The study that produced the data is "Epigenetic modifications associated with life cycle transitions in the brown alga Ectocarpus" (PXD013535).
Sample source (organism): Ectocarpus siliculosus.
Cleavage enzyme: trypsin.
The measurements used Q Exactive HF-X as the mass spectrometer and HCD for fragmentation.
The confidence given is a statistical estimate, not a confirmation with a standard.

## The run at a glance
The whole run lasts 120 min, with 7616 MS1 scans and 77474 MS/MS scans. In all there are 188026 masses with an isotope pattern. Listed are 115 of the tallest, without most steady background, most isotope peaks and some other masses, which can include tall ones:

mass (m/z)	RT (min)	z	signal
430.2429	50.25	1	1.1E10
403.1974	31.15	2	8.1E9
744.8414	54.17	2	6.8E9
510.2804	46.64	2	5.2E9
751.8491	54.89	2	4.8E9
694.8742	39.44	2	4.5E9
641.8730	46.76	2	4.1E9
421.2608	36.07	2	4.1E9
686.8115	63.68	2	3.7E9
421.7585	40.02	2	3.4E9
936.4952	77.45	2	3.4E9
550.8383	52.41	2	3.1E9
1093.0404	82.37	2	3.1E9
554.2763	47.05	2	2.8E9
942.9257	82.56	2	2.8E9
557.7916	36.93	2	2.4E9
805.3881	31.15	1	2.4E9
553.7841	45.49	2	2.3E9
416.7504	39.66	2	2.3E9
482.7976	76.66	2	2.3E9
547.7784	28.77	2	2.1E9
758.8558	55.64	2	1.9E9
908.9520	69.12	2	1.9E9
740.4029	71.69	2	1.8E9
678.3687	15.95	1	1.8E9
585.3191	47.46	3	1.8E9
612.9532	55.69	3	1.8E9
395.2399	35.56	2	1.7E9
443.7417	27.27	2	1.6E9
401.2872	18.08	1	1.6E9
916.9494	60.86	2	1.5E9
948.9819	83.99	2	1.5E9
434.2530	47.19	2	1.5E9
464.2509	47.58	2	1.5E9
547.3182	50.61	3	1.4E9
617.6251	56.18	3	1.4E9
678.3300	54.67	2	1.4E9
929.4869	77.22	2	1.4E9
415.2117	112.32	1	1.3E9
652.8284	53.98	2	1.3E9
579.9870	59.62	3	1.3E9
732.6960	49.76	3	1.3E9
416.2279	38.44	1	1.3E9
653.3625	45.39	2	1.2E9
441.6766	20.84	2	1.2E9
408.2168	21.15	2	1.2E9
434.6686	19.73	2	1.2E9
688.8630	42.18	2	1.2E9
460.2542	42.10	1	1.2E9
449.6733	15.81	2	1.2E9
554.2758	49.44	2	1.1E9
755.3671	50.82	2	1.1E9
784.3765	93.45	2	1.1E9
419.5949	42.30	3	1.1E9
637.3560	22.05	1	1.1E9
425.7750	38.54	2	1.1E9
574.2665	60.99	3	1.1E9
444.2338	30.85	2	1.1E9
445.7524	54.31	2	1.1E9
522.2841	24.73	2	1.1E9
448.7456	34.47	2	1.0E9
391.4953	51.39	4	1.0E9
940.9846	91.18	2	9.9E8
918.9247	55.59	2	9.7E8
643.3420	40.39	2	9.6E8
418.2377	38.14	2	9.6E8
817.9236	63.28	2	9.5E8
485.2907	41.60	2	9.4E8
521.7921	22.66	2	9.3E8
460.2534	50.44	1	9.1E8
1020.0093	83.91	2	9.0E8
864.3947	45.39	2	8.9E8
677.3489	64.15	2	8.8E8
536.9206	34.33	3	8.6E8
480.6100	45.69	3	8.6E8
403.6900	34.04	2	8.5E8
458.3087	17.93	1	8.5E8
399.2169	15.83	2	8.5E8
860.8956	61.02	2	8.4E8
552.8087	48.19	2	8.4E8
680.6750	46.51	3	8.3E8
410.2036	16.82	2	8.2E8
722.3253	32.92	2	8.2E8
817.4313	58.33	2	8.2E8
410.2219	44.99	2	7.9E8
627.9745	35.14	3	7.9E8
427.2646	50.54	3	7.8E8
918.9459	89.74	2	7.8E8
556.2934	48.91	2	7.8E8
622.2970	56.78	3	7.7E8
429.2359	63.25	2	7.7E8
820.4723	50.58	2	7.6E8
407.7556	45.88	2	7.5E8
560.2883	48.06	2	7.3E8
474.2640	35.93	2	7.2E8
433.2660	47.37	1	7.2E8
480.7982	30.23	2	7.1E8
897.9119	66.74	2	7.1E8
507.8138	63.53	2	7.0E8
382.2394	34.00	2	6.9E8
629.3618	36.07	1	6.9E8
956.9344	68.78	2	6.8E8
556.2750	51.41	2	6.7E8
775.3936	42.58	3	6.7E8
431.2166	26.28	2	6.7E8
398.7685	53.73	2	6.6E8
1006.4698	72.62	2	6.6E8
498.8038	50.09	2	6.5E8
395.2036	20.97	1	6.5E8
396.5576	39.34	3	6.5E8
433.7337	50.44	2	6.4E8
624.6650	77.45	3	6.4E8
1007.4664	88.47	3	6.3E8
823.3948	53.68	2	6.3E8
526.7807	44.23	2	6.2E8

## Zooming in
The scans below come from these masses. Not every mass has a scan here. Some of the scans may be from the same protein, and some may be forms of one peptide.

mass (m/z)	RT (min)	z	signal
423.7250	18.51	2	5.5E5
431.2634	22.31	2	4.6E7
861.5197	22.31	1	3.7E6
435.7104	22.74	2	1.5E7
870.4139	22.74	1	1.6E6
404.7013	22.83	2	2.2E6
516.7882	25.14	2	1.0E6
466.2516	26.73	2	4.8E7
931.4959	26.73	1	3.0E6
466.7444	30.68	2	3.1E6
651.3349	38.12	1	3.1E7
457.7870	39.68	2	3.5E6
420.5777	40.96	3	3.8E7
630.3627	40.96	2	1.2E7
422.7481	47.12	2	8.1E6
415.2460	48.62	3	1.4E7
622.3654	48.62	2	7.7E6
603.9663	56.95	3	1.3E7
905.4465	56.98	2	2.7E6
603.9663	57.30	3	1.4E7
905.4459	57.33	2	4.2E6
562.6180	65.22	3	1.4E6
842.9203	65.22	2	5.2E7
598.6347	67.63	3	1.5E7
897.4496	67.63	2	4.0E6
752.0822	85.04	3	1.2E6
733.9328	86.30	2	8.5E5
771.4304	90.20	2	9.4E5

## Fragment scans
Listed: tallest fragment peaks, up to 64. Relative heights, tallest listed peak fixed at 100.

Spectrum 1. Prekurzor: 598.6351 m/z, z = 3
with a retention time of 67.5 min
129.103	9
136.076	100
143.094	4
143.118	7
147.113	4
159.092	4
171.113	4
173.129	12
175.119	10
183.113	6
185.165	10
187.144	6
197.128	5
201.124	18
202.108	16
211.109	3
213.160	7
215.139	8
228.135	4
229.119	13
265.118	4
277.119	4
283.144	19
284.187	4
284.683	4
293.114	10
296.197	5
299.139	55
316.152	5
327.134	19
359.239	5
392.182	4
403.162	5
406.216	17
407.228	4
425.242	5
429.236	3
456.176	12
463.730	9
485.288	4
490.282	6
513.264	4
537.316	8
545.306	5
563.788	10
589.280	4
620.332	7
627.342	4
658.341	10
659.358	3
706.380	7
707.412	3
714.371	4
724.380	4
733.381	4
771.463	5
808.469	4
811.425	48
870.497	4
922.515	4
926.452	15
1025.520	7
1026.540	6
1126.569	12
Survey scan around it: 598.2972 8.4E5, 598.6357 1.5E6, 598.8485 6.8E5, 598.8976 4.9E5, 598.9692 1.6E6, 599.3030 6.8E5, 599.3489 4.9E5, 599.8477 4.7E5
Candidate: YYEVITVDPSHMAIR
Estimated confidence: high, 99%
What each peak is: {"136.076": "immonium Y", "299.139": "a2", "811.425": "y7", "327.134": "b2", "201.124": "int(TV)", "406.216": "y7²⁺", "926.452": "y8", "229.119": "int(EV)", "1126.569": "y10", "456.176": "b3", "173.129": "int(TV-CO)", "175.119": "y1", "185.165": "int(VI-CO)", "293.114": "int(YE)", "563.788": "y10²⁺", "463.730": "y8²⁺", "215.139": "int(IT)", "213.160": "int(VI)", "1025.520": "y9", "620.332": "y11²⁺", "187.144": "int(IT-CO)", "183.113": "int(TV-H2O)", "490.282": "y4", "316.152": "int(TVD)", "359.239": "y3", "197.128": "int(IT-H2O)", "513.264": "y9²⁺", "627.342": "y5", "392.182": "int(YEV)", "265.118": "int(YE-CO)", "714.371": "y6", "211.109": "int(EV-H2O)", "429.236": "int(ITVD)"}

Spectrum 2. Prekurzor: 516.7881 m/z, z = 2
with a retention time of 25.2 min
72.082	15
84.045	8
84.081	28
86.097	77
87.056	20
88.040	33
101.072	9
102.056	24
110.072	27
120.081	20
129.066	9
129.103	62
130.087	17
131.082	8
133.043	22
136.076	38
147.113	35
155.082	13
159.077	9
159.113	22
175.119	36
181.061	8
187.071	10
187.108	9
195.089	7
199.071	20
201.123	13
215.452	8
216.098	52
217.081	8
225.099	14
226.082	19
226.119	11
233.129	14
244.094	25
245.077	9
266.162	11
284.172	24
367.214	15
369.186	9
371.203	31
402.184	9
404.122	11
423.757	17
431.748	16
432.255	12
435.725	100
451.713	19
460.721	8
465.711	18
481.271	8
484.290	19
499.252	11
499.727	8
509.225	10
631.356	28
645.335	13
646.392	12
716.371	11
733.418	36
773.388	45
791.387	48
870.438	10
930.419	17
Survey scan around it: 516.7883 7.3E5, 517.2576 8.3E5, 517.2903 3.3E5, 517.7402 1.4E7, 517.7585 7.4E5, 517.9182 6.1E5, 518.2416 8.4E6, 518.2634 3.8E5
Candidate: ADISTIKER
Estimated confidence: high, 99%
What each peak is: {"86.097": "immonium L/I", "175.119": "y1", "733.418": "y6", "88.040": "immonium D", "84.081": "immonium K-NH3", "102.056": "immonium E", "423.757": "y7²⁺", "367.214": "y6²⁺", "432.255": "y3", "646.392": "y5", "187.071": "b2", "159.077": "a2", "481.271": "y8²⁺", "84.045": "immonium E-H2O"}
Probably mixed in: NEC(cam)FLSHK (2+), giving y1 147.113, b2 244.094, y2 284.172, y3 371.203, b3 404.122, y4 484.290, y5 631.356, y6 791.387

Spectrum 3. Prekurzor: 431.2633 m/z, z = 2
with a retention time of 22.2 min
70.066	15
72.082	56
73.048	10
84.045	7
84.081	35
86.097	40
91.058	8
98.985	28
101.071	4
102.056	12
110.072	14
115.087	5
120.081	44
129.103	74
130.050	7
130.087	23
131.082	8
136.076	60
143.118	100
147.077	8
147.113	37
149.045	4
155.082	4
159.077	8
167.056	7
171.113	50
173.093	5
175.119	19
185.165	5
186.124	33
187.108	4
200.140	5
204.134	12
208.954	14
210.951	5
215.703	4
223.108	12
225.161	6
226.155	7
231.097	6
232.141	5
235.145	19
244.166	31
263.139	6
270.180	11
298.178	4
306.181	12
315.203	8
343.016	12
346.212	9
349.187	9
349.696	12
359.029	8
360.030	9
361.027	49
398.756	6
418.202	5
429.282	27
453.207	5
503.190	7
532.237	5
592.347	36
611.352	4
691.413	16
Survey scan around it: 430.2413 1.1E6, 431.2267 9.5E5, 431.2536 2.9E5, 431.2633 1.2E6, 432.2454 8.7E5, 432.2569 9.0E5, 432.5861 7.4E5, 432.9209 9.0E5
Candidate: GIVYGKPK
Estimated confidence: high, 99%
What each peak is: {"143.118": "a2", "129.103": "y1-H2O", "136.076": "immonium Y", "72.082": "immonium V", "171.113": "b2", "86.097": "immonium L/I", "147.113": "y1", "592.347": "y5", "84.081": "immonium K-NH3", "186.124": "int(GK)", "244.166": "y2", "429.282": "y4", "130.087": "y1-NH3", "235.145": "int(VY-CO)", "691.413": "y6", "70.066": "immonium P", "349.696": "b7-NH3²⁺", "270.180": "b3", "346.212": "y6²⁺", "349.187": "int(YGK)", "226.155": "y2-H2O", "263.139": "int(VY)"}

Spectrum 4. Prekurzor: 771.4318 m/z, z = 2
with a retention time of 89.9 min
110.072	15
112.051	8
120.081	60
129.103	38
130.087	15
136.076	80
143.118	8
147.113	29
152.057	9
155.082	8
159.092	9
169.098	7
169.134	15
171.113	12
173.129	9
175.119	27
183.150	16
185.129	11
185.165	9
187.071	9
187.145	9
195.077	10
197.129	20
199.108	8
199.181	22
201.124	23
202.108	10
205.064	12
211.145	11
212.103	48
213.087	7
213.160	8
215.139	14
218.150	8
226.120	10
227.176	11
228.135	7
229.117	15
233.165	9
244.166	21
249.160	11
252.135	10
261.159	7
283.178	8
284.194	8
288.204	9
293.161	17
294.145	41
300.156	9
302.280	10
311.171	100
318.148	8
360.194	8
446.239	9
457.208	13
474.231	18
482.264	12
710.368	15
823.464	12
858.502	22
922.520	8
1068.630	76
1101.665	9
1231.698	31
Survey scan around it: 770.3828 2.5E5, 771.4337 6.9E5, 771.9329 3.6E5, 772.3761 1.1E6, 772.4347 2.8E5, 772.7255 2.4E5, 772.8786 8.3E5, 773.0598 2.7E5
Candidate: NPVYPIAEALDLVK
Estimated confidence: fairly high, 90%
What each peak is: {"311.171": "b3", "136.076": "immonium Y", "1068.630": "y10", "212.103": "b2", "294.145": "b3-NH3", "129.103": "y1-H2O", "1231.698": "y11", "147.113": "y1", "201.124": "int(LD-CO)", "858.502": "y8", "197.129": "int(PV)", "474.231": "b4", "293.161": "b3-H2O", "183.150": "int(PI-CO)", "169.134": "int(PV-CO)", "229.117": "int(LD)", "130.087": "y1-NH3", "457.208": "b4-NH3", "482.264": "int(PIAEA)", "211.145": "int(PI)", "185.129": "int(IA)", "195.077": "b2-NH3", "185.165": "int(LV-CO)", "300.156": "int(ALD)", "446.239": "a4", "213.160": "int(LV)", "283.178": "a3", "360.194": "int(PVY)"}

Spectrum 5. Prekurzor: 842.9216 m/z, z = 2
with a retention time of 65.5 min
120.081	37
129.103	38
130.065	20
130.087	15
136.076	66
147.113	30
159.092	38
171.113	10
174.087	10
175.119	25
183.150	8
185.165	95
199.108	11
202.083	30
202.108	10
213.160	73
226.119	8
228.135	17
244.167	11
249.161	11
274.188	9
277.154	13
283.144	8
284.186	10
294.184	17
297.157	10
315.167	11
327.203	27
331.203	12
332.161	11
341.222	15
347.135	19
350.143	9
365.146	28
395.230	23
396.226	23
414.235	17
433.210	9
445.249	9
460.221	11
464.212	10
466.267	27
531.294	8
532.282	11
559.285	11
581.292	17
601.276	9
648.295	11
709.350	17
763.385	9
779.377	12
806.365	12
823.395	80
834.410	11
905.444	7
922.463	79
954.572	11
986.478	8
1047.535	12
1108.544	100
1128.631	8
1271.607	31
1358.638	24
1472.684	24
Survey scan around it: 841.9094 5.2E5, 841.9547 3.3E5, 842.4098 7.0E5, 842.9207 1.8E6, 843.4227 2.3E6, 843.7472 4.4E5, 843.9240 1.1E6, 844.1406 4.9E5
Candidate: VLNSYWVNQDATFK
Estimated confidence: high, 99%
What each peak is: {"1108.544": "y9", "185.165": "a2", "823.395": "y7", "922.463": "y8", "213.160": "b2", "136.076": "immonium Y", "159.092": "immonium W", "129.103": "y1-H2O", "120.081": "immonium F", "1271.607": "y10", "202.083": "int(NS)", "147.113": "y1", "365.146": "int(NSY)", "327.203": "b3", "466.267": "y4", "1472.684": "y12", "1358.638": "y11", "396.226": "b4-H2O", "395.230": "y3", "347.135": "int(NSY-H2O)", "581.292": "y5", "709.350": "y6", "414.235": "b4", "294.184": "y2", "228.135": "int(LN)", "130.087": "y1-NH3", "277.154": "y2-NH3", "806.365": "y7-NH3", "559.285": "b5-H2O", "315.167": "int(LNS)", "834.410": "parent-NH3²⁺", "297.157": "int(LNS-H2O)", "174.087": "int(NS-CO)", "763.385": "b6", "905.444": "y8-NH3"}

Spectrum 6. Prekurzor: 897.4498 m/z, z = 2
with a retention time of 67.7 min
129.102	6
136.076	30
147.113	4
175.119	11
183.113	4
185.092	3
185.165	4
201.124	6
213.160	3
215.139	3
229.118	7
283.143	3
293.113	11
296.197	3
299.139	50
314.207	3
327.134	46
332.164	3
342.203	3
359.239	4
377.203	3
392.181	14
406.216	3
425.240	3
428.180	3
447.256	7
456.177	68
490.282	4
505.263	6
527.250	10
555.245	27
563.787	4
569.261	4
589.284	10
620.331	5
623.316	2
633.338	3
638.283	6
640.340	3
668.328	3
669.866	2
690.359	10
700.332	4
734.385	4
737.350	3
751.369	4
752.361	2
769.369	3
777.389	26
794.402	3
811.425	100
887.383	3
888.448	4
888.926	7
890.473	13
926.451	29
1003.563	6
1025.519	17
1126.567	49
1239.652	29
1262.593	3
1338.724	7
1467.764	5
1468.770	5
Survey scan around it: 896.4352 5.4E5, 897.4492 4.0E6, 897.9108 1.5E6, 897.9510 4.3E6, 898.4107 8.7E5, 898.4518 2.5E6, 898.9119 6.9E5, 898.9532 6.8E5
The same neutral mass as scan 1, at another charge and at about the same time. Shared peaks include scan 1's y4, y7, y7²⁺, y8, y9, y10, y10²⁺ and y11²⁺.
Candidate: YYEVITVDPSHMAIR
Estimated confidence: high, 99%
What each peak is: {"811.425": "y7", "456.177": "b3", "299.139": "a2", "1126.567": "y10", "327.134": "b2", "136.076": "immonium Y", "1239.652": "y11", "926.451": "y8", "555.245": "b4", "1025.519": "y9", "392.181": "int(YEV)", "293.113": "int(YE)", "175.119": "y1", "527.250": "a4", "1338.724": "y12", "229.118": "int(EV)", "201.124": "int(TV)", "505.263": "int(YEVI)", "1467.764": "y13", "1468.770": "y13+i", "620.331": "y11²⁺", "185.165": "int(VI-CO)", "888.448": "parent-H2O²⁺", "563.787": "y10²⁺", "183.113": "int(TV-H2O)", "359.239": "y3", "751.369": "b6-H2O", "734.385": "y13²⁺", "490.282": "y4", "213.160": "int(VI)", "428.180": "a3", "342.203": "int(EVI)", "668.328": "b5", "215.139": "int(IT)", "794.402": "y7-NH3", "314.207": "int(VIT)", "296.197": "int(VIT-H2O)", "406.216": "y7²⁺", "185.092": "int(PS)", "669.866": "y12²⁺"}

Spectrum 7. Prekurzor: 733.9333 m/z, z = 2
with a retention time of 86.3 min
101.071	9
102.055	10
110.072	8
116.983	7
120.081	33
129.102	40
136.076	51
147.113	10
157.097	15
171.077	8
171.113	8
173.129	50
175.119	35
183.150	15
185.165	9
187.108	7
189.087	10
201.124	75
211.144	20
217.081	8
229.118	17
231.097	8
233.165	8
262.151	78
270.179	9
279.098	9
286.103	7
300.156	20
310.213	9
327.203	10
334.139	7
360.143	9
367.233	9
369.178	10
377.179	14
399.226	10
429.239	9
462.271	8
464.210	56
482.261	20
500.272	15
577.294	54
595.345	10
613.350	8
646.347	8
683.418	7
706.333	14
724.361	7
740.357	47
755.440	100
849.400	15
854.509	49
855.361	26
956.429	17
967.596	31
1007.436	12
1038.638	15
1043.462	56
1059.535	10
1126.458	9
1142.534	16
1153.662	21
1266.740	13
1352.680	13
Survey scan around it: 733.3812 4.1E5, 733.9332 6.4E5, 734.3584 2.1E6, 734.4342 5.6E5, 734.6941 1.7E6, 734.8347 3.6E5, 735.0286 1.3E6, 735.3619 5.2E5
Candidate: TVLDAIVPAAEVLR
Estimated confidence: high, 99%
What each peak is: {"755.440": "y7", "201.124": "b2", "173.129": "a2", "854.509": "y8", "175.119": "y1", "967.596": "y9", "1153.662": "y11", "300.156": "int(LDA)", "482.261": "b5-H2O", "1038.638": "y10", "500.272": "b5", "1266.740": "y12", "399.226": "int(VLDA)", "102.055": "immonium E", "595.345": "b6-H2O", "369.178": "int(PAAE)", "310.213": "int(IVP)", "429.239": "b4", "613.350": "b6", "683.418": "y13²⁺"}

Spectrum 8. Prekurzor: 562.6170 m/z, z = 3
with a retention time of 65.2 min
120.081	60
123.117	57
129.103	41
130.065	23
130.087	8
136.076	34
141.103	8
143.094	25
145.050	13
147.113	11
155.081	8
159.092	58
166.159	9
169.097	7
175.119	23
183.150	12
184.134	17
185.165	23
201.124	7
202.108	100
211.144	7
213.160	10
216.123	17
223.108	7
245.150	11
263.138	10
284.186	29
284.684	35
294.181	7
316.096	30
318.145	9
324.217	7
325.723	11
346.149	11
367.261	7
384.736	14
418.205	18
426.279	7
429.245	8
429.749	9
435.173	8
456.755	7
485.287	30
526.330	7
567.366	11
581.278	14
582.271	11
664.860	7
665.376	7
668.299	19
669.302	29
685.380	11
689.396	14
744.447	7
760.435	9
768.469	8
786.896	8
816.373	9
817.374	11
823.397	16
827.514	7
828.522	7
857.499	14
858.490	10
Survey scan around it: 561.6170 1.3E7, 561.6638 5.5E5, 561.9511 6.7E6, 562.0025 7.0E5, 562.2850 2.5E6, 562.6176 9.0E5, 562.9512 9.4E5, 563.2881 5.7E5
Candidate: VLNSYWVNQDATFK isolated at M+1
Estimated confidence: low, 60%
What each peak is: {"120.081": "immonium F", "159.092": "immonium W", "129.103": "y1-H2O", "136.076": "immonium Y", "185.165": "a2", "823.397": "y7", "147.113": "y1", "213.160": "b2", "130.087": "y1-NH3", "294.181": "y2"}

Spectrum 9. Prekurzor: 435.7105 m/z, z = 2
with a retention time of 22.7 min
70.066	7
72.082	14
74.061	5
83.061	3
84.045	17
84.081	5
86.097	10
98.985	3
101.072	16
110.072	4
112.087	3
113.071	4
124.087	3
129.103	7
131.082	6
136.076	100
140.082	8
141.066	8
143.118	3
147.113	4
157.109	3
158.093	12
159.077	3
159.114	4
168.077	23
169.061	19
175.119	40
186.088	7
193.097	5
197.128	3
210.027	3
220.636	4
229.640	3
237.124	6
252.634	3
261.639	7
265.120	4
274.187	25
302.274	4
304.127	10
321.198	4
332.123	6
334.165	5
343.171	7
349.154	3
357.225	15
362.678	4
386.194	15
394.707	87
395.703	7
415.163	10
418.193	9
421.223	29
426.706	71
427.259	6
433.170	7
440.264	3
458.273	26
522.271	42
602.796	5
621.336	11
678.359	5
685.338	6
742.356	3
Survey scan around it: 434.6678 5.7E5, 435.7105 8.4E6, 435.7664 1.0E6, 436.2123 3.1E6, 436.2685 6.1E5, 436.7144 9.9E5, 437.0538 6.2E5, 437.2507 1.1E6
Candidate: QGYTM(ox)VR
Estimated confidence: high, 99%
What each peak is: {"136.076": "immonium Y", "426.706": "parent-H2O²⁺", "522.271": "y4", "175.119": "y1", "421.223": "y3", "458.273": "y4-CH4SO", "274.187": "y2", "168.077": "b2-H2O", "169.061": "b2-NH3", "84.045": "immonium Q-NH3", "101.072": "a1", "357.225": "y3-CH4SO", "72.082": "immonium V", "158.093": "a2", "621.336": "y5-CH4SO", "261.639": "y4²⁺", "433.170": "b4-NH3", "186.088": "b2", "343.171": "y5²⁺", "332.123": "b3-NH3", "237.124": "int(YT-CO)", "685.338": "y5", "74.061": "immonium T", "334.165": "y5-H2O²⁺", "678.359": "y6-CH4SO", "362.678": "y6-H2O²⁺", "265.120": "int(YT)", "742.356": "y6", "349.154": "b3", "112.087": "immonium R-NH3", "229.640": "y4-CH4SO²⁺", "157.109": "y1-H2O", "252.634": "y4-H2O²⁺"}

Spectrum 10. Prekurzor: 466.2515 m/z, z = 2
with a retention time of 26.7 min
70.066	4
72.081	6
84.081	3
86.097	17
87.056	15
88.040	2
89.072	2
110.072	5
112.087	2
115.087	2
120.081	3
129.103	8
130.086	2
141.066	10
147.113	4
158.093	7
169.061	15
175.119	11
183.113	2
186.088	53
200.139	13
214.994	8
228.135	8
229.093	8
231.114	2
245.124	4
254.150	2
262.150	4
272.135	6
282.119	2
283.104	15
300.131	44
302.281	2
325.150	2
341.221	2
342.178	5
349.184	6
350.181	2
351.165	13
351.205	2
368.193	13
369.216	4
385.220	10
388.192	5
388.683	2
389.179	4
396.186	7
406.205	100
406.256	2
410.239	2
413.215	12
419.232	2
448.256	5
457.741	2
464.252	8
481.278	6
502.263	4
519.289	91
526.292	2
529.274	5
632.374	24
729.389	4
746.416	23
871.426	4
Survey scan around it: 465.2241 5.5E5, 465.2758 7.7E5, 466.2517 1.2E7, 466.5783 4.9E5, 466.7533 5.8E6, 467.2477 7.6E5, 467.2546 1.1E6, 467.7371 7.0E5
Candidate: ANNLIGSSR
Estimated confidence: high, 99%
What each peak is: {"406.205": "y4", "519.289": "y5", "186.088": "b2", "300.131": "b3", "632.374": "y6", "746.416": "y7", "86.097": "immonium L/I", "169.061": "b2-NH3", "87.056": "immonium N", "283.104": "b3-NH3", "200.139": "int(NL-CO)", "413.215": "b4", "175.119": "y1", "385.220": "a4", "229.093": "int(NN)", "228.135": "int(NL)", "158.093": "a2", "396.186": "b4-NH3", "272.135": "a3", "349.184": "y3", "342.178": "int(NNL)", "388.192": "y4-H2O", "245.124": "y2-NH3", "729.389": "y7-NH3", "389.179": "y4-NH3", "262.150": "y2", "502.263": "y5-NH3", "282.119": "b3-H2O", "341.221": "int(NLI)", "457.741": "parent-NH3²⁺", "112.087": "immonium R-NH3"}

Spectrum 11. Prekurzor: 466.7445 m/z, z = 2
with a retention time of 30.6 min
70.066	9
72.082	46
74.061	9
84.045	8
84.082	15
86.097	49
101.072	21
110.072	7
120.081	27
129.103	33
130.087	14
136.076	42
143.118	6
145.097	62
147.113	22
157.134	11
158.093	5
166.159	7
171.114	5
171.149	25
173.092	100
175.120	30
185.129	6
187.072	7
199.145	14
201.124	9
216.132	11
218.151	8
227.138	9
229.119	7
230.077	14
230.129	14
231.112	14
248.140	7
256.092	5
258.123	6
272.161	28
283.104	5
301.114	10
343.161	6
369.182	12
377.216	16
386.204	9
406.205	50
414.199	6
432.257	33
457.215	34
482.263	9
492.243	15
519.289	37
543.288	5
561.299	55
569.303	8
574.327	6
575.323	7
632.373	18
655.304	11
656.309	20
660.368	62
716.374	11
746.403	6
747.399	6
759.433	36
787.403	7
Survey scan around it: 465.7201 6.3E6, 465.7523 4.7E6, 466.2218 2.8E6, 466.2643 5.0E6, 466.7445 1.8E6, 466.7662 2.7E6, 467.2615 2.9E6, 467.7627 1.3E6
Compared with scan 10, this peptide measures about 0.99 Da heavier. Recurring here: scan 10's y1, y4, y5 and y6. Shifted by that mass: scan 10's b2 to 187.072, b3 to 301.114, b4 to 414.199.
Candidate: AN(deam)NLIGSSR
Estimated confidence: fairly high, 95%
What each peak is: {"406.205": "y4", "86.097": "immonium L/I", "519.289": "y5", "175.120": "y1", "632.373": "y6", "301.114": "b3", "386.204": "a4", "187.072": "b2", "414.199": "b4", "158.093": "y1-NH3", "283.104": "b3-H2O"}

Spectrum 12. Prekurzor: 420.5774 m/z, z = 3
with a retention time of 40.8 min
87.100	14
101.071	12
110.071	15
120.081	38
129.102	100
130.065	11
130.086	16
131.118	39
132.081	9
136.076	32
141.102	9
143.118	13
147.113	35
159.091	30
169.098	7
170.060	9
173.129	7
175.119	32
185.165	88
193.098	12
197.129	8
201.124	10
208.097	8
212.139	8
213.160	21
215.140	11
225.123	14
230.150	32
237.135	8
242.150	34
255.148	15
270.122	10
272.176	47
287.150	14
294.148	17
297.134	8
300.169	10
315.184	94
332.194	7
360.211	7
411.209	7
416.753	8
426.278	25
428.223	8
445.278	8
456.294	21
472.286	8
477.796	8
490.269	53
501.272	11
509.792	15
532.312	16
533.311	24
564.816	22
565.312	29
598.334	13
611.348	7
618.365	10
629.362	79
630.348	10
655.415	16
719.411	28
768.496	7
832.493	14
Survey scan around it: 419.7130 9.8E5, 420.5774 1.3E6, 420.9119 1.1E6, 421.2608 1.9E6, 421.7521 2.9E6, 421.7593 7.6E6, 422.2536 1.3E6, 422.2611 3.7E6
Candidate: IQWITKPVM(ox)K
Estimated confidence: high, 99%
What each peak is: {"129.102": "y1-H2O", "490.269": "y4", "147.113": "y1", "242.150": "b2", "230.150": "y2-CH4SO", "159.091": "immonium W", "565.312": "y9-NH3²⁺", "719.411": "y6", "564.816": "y9-H2O²⁺", "294.148": "y2", "130.086": "y1-NH3", "655.415": "y6-CH4SO", "509.792": "y8²⁺", "832.493": "y7", "225.123": "b2-NH3", "101.071": "immonium Q", "618.365": "y5", "416.753": "y7²⁺", "477.796": "y8-CH4SO²⁺", "768.496": "y7-CH4SO", "360.211": "y6²⁺"}

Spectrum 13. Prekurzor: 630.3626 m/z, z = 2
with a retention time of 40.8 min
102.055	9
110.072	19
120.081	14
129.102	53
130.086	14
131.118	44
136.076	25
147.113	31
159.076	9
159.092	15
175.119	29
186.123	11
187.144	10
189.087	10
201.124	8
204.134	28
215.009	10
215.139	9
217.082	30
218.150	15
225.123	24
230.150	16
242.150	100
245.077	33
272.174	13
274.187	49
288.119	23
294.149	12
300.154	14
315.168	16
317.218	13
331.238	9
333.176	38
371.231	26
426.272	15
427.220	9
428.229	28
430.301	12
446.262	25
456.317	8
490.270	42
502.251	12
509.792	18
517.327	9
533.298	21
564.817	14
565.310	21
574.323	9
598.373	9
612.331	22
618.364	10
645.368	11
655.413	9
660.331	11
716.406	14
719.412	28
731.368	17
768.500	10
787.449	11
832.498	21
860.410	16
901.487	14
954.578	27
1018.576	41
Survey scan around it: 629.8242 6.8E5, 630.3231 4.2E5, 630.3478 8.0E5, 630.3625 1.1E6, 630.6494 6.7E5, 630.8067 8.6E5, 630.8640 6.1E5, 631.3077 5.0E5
Same neutral mass as scan 12, in a different charge state and at about the same time. Shared peaks include scan 12's b2, y1, y2, y4, y5, y6, y7 and y8²⁺.
Candidate: IQWITKPVM(ox)K
Estimated confidence: high, 99%
What each peak is: {"242.150": "b2", "129.102": "y1-H2O", "490.270": "y4", "1018.576": "y8", "147.113": "y1", "719.412": "y6", "428.229": "b3", "954.578": "y8-CH4SO", "225.123": "b2-NH3", "832.498": "y7", "565.310": "y9-NH3²⁺", "509.792": "y8²⁺", "230.150": "y2-CH4SO", "159.092": "immonium W", "426.272": "y4-CH4SO", "130.086": "y1-NH3", "564.817": "y9-H2O²⁺", "294.149": "y2", "618.364": "y5", "768.500": "y7-CH4SO", "655.413": "y6-CH4SO"}

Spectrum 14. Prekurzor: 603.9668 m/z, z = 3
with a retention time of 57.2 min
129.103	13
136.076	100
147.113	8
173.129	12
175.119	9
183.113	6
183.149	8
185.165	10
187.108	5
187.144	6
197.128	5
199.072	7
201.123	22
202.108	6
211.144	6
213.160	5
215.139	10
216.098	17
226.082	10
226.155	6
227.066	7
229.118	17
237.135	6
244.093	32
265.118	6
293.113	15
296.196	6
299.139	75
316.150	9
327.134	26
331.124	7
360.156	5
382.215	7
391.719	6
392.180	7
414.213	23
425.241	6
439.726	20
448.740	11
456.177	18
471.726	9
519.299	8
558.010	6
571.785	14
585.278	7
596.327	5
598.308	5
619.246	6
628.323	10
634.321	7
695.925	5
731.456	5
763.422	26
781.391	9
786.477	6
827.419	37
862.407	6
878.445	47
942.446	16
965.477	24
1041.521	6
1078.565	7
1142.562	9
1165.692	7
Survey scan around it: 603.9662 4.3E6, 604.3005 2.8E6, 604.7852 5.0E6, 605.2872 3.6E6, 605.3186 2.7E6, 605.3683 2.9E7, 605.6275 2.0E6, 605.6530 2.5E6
Relative to scan 6, the neutral mass is about 15.99 Da heavier. The peaks in common include scan 6's b2, b3 and y1. Moved by the same mass, divided by the ion's charge: scan 6's y7 to 827.419, y7²⁺ to 414.213, y8 to 942.446, y9 to 1041.521, y10 to 1142.562.
Candidate: YYEVITVDPSHM(ox)AIR
Estimated confidence: high, 99%
What each peak is: {"136.076": "immonium Y", "299.139": "a2", "827.419": "y7", "763.422": "y7-CH4SO", "327.134": "b2", "414.213": "y7²⁺", "201.123": "int(TV)", "439.726": "y8-CH4SO²⁺", "456.177": "b3", "229.118": "int(EV)", "942.446": "y8", "293.113": "int(YE)", "571.785": "y10²⁺", "173.129": "int(TV-CO)", "628.323": "y11²⁺", "215.139": "int(IT)", "185.165": "int(VI-CO)", "1142.562": "y10", "175.119": "y1", "316.150": "int(TVD)", "471.726": "y8²⁺", "382.215": "y7-CH4SO²⁺", "392.180": "int(YEV)", "1078.565": "y10-CH4SO", "187.144": "int(IT-CO)", "183.113": "int(TV-H2O)", "1041.521": "y9", "265.118": "int(YE-CO)", "197.128": "int(IT-H2O)", "596.327": "y11-CH4SO²⁺", "213.160": "int(VI)"}
Probably mixed in: NESPFDMQIK (2+), giving y1 147.113, b2 244.093, b3 331.124, y4 519.299, y5 634.321, y6 781.391, y7 878.445, y8 965.477

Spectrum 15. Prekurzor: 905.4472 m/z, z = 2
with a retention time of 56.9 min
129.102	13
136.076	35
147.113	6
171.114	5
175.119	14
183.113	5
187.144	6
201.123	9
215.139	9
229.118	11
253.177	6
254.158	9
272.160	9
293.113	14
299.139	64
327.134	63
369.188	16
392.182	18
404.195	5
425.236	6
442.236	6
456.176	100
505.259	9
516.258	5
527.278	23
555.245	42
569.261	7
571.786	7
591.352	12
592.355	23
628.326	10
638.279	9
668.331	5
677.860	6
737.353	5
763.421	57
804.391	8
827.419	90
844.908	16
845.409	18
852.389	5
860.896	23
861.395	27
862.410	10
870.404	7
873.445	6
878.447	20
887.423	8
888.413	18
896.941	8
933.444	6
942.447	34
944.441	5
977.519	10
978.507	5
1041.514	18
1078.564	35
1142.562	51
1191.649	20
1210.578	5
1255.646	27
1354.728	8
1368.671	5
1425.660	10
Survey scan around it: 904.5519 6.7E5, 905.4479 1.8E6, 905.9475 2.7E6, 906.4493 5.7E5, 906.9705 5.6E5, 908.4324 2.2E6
Same neutral mass as scan 14, in a different charge state and at about the same time. The peaks in common include scan 14's b3, y1, y7, y8, y9, y10, y10²⁺ and y11²⁺.
Candidate: YYEVITVDPSHM(ox)AIR
Estimated confidence: high, 99%
What each peak is: {"456.176": "b3", "827.419": "y7", "299.139": "a2", "327.134": "b2", "763.421": "y7-CH4SO", "1142.562": "y10", "555.245": "b4", "1078.564": "y10-CH4SO", "136.076": "immonium Y", "942.447": "y8", "1255.646": "y11", "878.447": "y8-CH4SO", "1191.649": "y11-CH4SO", "1041.514": "y9", "392.182": "int(YEV)", "175.119": "y1", "293.113": "int(YE)", "229.118": "int(EV)", "977.519": "y9-CH4SO", "628.326": "y11²⁺", "201.123": "int(TV)", "215.139": "int(IT)", "571.786": "y10²⁺", "187.144": "int(IT-CO)", "677.860": "y12²⁺", "873.445": "parent-CH4SO²⁺", "668.331": "b5", "183.113": "int(TV-H2O)"}

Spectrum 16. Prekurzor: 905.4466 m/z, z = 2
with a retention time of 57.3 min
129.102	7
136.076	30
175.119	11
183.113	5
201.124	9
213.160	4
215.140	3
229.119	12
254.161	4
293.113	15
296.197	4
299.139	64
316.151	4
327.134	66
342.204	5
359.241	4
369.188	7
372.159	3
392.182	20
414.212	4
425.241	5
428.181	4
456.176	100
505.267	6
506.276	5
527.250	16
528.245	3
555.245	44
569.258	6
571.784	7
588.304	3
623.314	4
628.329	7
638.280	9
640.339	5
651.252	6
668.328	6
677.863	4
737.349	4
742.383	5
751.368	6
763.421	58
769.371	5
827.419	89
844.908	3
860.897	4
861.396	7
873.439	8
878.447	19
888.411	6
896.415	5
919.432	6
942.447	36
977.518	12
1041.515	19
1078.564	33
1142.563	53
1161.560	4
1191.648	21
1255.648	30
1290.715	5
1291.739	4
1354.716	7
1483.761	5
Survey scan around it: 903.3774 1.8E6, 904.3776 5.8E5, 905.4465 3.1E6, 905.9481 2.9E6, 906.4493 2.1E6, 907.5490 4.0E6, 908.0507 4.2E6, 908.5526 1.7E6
The same neutral mass as scan 14, at another charge and at about the same time. Recurring here: scan 14's y1, y7, y7²⁺, y8, y9, y10, y10²⁺ and y11²⁺.
Candidate: YYEVITVDPSHM(ox)AIR
Estimated confidence: high, 99%
What each peak is: {"456.176": "b3", "827.419": "y7", "327.134": "b2", "299.139": "a2", "763.421": "y7-CH4SO", "1142.563": "y10", "555.245": "b4", "942.447": "y8", "1078.564": "y10-CH4SO", "136.076": "immonium Y", "1255.648": "y11", "1191.648": "y11-CH4SO", "392.182": "int(YEV)", "1041.515": "y9", "878.447": "y8-CH4SO", "527.250": "a4", "293.113": "int(YE)", "977.518": "y9-CH4SO", "229.119": "int(EV)", "175.119": "y1", "201.124": "int(TV)", "628.329": "y11²⁺", "1354.716": "y12", "571.784": "y10²⁺", "668.328": "b5", "505.267": "int(YEVI)", "751.368": "b6-H2O", "742.383": "y13²⁺", "640.339": "a5", "506.276": "y4", "183.113": "int(TV-H2O)", "1483.761": "y13", "1290.715": "y12-CH4SO", "769.371": "b6", "342.204": "int(EVI)", "414.212": "y7²⁺", "677.863": "y12²⁺", "428.181": "a3", "213.160": "int(VI)", "316.151": "int(TVD)", "359.241": "y3", "215.140": "int(IT)"}

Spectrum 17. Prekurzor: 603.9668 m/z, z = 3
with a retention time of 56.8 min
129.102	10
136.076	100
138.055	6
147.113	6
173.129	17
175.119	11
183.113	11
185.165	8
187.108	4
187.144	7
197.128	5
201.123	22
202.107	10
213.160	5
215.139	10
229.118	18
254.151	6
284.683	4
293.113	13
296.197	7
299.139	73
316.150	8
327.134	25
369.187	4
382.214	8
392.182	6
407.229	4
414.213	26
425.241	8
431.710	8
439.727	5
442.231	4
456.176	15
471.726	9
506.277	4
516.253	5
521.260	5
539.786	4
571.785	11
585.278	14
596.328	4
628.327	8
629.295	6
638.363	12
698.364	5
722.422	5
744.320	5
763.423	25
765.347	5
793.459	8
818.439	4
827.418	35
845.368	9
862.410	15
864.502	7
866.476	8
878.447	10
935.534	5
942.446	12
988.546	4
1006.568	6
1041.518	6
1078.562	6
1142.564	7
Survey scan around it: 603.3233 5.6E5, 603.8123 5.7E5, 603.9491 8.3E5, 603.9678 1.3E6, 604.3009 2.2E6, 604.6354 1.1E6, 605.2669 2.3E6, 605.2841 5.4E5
The same precursor as scan 14 and at about the same time. Recurring here: that scan's y7, y7²⁺, y8, y8²⁺, y9, y10, y10²⁺ and y11²⁺.
Candidate: YYEVITVDPSHM(ox)AIR
Estimated confidence: high, 99%
What each peak is: {"136.076": "immonium Y", "299.139": "a2", "827.418": "y7", "414.213": "y7²⁺", "327.134": "b2", "763.423": "y7-CH4SO", "229.118": "int(EV)", "456.176": "b3", "293.113": "int(YE)", "942.446": "y8", "571.785": "y10²⁺", "175.119": "y1", "215.139": "int(IT)", "878.447": "y8-CH4SO", "471.726": "y8²⁺", "185.165": "int(VI-CO)", "628.327": "y11²⁺", "316.150": "int(TVD)", "382.214": "y7-CH4SO²⁺", "1142.564": "y10", "187.144": "int(IT-CO)", "392.182": "int(YEV)", "1078.562": "y10-CH4SO", "1041.518": "y9", "213.160": "int(VI)", "197.128": "int(IT-H2O)", "439.727": "y8-CH4SO²⁺", "521.260": "y9²⁺", "596.328": "y11-CH4SO²⁺", "539.786": "y10-CH4SO²⁺", "506.277": "y4"}
Probably mixed in: VTAAAASTFLVR (2+), giving b2 201.123, y6 722.422, y7 793.459, y9 935.534, y10 1006.568

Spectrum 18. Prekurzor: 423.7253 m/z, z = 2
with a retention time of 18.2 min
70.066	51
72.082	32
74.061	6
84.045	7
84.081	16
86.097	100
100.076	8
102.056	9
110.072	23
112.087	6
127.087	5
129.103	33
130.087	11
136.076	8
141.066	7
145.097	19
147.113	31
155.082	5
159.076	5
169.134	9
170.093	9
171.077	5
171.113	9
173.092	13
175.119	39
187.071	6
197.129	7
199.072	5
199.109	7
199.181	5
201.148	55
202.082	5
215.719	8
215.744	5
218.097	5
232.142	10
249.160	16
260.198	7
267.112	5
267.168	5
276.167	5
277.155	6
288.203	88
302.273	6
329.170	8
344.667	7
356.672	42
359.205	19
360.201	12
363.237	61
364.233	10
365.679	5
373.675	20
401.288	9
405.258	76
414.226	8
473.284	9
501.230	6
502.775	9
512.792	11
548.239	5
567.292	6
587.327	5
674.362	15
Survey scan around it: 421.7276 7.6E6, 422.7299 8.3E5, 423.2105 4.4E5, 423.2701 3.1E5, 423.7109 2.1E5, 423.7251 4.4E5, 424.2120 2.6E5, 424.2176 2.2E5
Candidate: ATSNLQGR
Estimated confidence: fairly high, 90%
What each peak is: {"86.097": "immonium L/I", "175.119": "y1", "145.097": "a2", "674.362": "y6", "173.092": "b2", "360.201": "y3", "232.142": "y2", "473.284": "y4", "329.170": "y6-NH3²⁺", "84.045": "immonium Q-NH3", "112.087": "immonium R-NH3", "74.061": "immonium T", "587.327": "y5", "155.082": "b2-H2O"}

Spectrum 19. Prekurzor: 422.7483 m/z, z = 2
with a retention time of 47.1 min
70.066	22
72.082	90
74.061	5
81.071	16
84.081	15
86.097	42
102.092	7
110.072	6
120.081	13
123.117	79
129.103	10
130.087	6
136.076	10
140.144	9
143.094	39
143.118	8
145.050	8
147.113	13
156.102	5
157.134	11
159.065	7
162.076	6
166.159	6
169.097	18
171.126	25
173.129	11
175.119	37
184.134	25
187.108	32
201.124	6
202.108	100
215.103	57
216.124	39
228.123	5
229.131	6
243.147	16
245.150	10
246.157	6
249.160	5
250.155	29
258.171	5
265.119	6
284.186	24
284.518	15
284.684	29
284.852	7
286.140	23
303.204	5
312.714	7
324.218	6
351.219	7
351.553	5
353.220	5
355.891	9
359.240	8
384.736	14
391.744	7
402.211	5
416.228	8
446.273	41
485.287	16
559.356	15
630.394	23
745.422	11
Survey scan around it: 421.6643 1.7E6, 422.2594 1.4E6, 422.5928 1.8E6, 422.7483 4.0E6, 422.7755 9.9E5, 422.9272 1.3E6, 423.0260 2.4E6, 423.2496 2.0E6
Candidate: VDALSLAR
Estimated confidence: high, 99%
What each peak is: {"72.082": "immonium V", "215.103": "b2", "86.097": "immonium L/I", "446.273": "y4", "175.119": "y1", "187.108": "a2", "630.394": "y6", "286.140": "b3", "559.356": "y5", "745.422": "y7", "359.240": "y3", "229.131": "y2-NH3", "246.157": "y2"}

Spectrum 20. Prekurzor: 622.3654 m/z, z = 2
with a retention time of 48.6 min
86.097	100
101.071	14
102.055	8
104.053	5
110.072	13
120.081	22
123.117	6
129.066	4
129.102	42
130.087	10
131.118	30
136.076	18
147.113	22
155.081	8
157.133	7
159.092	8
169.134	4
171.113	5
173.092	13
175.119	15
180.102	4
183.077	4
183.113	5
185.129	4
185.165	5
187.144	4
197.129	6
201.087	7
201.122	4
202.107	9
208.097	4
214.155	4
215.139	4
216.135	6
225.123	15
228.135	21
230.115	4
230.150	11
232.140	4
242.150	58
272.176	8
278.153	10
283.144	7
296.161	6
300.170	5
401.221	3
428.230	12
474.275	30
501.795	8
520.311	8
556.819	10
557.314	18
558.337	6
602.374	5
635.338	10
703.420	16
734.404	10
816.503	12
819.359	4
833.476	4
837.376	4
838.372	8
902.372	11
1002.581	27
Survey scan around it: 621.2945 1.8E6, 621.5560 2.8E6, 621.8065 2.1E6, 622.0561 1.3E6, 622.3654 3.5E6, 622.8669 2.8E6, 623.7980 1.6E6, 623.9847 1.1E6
Compared with scan 12, this peptide measures about 15.99 Da lighter. Recurring here: that scan's b2 and y1. Moved by the same mass: that scan's y2 to 278.153, y4 to 474.275, y5 to 602.374, y6 to 703.420, y7 to 816.503.
Candidate: IQWITKPVMK
Estimated confidence: high, 99%
What each peak is: {"86.097": "immonium L/I", "242.150": "b2", "129.102": "y1-H2O", "474.275": "y4", "1002.581": "y8", "147.113": "y1", "557.314": "y9-NH3²⁺", "703.420": "y6", "225.123": "b2-NH3", "101.071": "immonium Q", "816.503": "y7", "428.230": "b3", "230.150": "int(TK)", "556.819": "y9-H2O²⁺", "130.087": "y1-NH3", "278.153": "y2", "501.795": "y8²⁺", "272.176": "int(WI-CO)", "159.092": "immonium W", "197.129": "int(PV)", "104.053": "immonium M", "602.374": "y5", "300.170": "int(WI)", "214.155": "a2", "187.144": "int(IT-CO)", "215.139": "int(IT)", "169.134": "int(PV-CO)", "401.221": "int(WIT)"}
Probably mixed in: EALM(ox)TTVHAMTATQM(ox)VVDGTSKK (4+), giving b2 201.087, y5 520.311, y6 635.338, y7 734.404, y8 833.476

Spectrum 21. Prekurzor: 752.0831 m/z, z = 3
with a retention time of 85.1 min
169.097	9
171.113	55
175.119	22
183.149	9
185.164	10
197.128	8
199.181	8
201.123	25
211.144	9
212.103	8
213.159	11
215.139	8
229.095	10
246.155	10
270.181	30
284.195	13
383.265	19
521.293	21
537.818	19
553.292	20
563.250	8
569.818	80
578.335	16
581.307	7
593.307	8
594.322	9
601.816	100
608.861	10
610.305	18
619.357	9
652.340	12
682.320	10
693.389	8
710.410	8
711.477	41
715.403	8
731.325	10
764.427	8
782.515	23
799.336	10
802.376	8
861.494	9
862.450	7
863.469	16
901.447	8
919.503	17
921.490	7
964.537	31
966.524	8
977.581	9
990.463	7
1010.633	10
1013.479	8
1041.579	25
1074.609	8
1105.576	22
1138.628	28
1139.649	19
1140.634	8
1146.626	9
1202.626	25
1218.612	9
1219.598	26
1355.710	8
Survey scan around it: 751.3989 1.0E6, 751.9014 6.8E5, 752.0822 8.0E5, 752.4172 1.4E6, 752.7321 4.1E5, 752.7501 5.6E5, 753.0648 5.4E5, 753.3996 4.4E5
Candidate: VAVLVNNLGATPPM(ox)ELM(ox)LIAR
Estimated confidence: high, 99%
What each peak is: {"601.816": "y10²⁺", "569.818": "y10-CH4SO²⁺", "171.113": "b2", "270.181": "b3", "1138.628": "y10-CH4SO", "1041.579": "y9-CH4SO", "1202.626": "y10", "1105.576": "y9", "175.119": "y1", "521.293": "y9-CH4SO²⁺", "553.292": "y9²⁺", "383.265": "b4", "284.195": "int(AVL)", "652.340": "y11²⁺", "246.155": "y2", "619.357": "y5", "861.494": "y7", "693.389": "b7-NH3", "593.307": "y10-NH3²⁺", "710.410": "b7"}

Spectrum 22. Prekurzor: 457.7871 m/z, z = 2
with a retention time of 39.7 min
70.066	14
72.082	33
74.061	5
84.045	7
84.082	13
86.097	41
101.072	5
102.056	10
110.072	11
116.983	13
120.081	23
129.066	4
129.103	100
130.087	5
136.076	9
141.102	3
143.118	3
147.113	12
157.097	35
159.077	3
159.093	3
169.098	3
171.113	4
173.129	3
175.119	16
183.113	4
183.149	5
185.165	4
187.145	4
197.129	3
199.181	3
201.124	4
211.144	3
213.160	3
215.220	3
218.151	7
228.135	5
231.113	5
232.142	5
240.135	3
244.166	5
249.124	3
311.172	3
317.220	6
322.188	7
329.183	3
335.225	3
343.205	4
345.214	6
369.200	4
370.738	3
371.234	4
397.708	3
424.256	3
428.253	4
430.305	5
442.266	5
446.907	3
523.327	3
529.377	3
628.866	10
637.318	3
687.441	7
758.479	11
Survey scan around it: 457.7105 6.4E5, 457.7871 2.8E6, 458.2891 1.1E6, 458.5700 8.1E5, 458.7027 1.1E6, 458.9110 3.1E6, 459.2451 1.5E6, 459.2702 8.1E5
Candidate: GVAGTVLVAK
Estimated confidence: high, 98%
What each peak is: {"129.103": "a2", "86.097": "immonium L/I", "157.097": "b2", "72.082": "immonium V", "84.082": "immonium K-NH3", "147.113": "y1", "758.479": "y8", "687.441": "y7", "218.151": "y2", "317.220": "y3", "74.061": "immonium T", "228.135": "b3", "430.305": "y4", "101.072": "int(AG-CO)", "130.087": "y1-NH3", "185.165": "int(VL-CO)", "201.124": "y2-NH3", "371.234": "y8-NH3²⁺", "129.066": "int(AG)", "171.113": "int(VA)", "159.077": "int(GT)", "143.118": "int(VA-CO)", "370.738": "y8-H2O²⁺", "529.377": "y5", "213.160": "int(VL)", "329.183": "int(VAGT)"}

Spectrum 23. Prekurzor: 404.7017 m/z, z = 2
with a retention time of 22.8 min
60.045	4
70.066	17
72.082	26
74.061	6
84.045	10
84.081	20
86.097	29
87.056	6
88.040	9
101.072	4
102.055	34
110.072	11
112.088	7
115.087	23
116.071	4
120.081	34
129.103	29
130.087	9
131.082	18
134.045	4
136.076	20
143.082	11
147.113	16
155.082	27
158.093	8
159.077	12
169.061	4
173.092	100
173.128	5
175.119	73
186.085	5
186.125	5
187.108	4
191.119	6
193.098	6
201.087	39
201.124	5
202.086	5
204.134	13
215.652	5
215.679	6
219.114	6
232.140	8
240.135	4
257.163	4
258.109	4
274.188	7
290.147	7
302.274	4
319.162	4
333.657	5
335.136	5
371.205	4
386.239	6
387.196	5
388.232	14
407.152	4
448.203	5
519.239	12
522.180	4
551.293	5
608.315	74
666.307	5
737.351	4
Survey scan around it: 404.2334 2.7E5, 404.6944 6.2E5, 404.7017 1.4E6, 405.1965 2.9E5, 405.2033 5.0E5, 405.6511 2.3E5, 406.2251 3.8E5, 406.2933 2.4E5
Candidate: AEGYNVR
Estimated confidence: fairly high, 95%
What each peak is: {"173.092": "a2", "608.315": "y5", "175.119": "y1", "201.087": "b2", "102.055": "immonium E", "72.082": "immonium V", "136.076": "immonium Y", "388.232": "y3", "84.045": "immonium E-H2O", "158.093": "y1-NH3", "274.188": "y2", "112.088": "immonium R-NH3", "87.056": "immonium N", "551.293": "y4", "335.136": "int(GYN)", "737.351": "y6", "258.109": "b3", "371.205": "y3-NH3", "257.163": "y2-NH3"}

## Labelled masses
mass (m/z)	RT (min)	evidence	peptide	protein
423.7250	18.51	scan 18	ATSNLQGR	Dihydroxyacetone/glycerone kinase (D8LPQ9)
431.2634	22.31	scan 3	GIVYGKPK	Ribosomal protein L15 (D8LNT0)
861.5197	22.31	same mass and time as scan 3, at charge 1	GIVYGKPK	Ribosomal protein L15 (D8LNT0)
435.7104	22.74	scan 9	QGYTM(ox)VR	Ribosomal protein L15 (D8LNT0)
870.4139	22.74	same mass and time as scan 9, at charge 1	QGYTM(ox)VR	Ribosomal protein L15 (D8LNT0)
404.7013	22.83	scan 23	AEGYNVR	Dihydroxyacetone/glycerone kinase (D8LPQ9)
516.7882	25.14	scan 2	ADISTIKER	Dihydroxyacetone/glycerone kinase (D8LPQ9)
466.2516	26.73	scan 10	ANNLIGSSR	Ribosomal protein L15 (D8LNT0)
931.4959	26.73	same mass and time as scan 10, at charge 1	ANNLIGSSR	Ribosomal protein L15 (D8LNT0)
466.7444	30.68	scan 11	AN(deam)NLIGSSR	Ribosomal protein L15 (D8LNT0)
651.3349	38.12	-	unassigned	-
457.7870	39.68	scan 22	GVAGTVLVAK	Dihydroxyacetone/glycerone kinase (D8LPQ9)
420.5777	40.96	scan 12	IQWITKPVM(ox)K	Ribosomal protein L15 (D8LNT0)
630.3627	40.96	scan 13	IQWITKPVM(ox)K	Ribosomal protein L15 (D8LNT0)
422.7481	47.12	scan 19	VDALSLAR	Dihydroxyacetone/glycerone kinase (D8LPQ9)
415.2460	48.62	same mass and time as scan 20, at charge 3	IQWITKPVMK	Ribosomal protein L15 (D8LNT0)
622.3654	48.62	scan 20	IQWITKPVMK	Ribosomal protein L15 (D8LNT0)
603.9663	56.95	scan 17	YYEVITVDPSHM(ox)AIR	Ribosomal protein L15 (D8LNT0)
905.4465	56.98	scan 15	YYEVITVDPSHM(ox)AIR	Ribosomal protein L15 (D8LNT0)
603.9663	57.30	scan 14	YYEVITVDPSHM(ox)AIR	Ribosomal protein L15 (D8LNT0)
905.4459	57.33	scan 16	YYEVITVDPSHM(ox)AIR	Ribosomal protein L15 (D8LNT0)
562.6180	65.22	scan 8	VLNSYWVNQDATFK isolated at M+1 (uncertain)	Ribosomal protein L15 (D8LNT0), if the peptide is right
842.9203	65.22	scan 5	VLNSYWVNQDATFK	Ribosomal protein L15 (D8LNT0)
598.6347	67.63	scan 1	YYEVITVDPSHMAIR	Ribosomal protein L15 (D8LNT0)
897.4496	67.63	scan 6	YYEVITVDPSHMAIR	Ribosomal protein L15 (D8LNT0)
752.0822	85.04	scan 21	VAVLVNNLGATPPM(ox)ELM(ox)LIAR	Dihydroxyacetone/glycerone kinase (D8LPQ9)
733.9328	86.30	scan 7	TVLDAIVPAAEVLR	Dihydroxyacetone/glycerone kinase (D8LPQ9)
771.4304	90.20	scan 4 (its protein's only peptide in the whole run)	NPVYPIAEALDLVK	Large ribosomal subunit protein uL1c (D8LST1) (rests on one peptide)

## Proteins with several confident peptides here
- Scans 1, 3, 5, 6, 9, 10, 11, 12, 13, 14, 15, 16, 17 and 20: 6 peptides of Ribosomal protein L15 (Esi_0005_0174, D8LNT0). These scans cover residues 57-63, 78-85, 115-143, 148-157 and 181-189 of its 205 residues. Scan 8 may belong here too.
- Scans 2, 7, 18, 19, 21, 22 and 23: 7 peptides of Dihydroxyacetone/glycerone kinase (Esi_0053_0045, D8LPQ9). These scans cover residues 58-66, 144-150, 171-180, 283-303, 305-312, 340-347 and 551-564 of its 628 residues.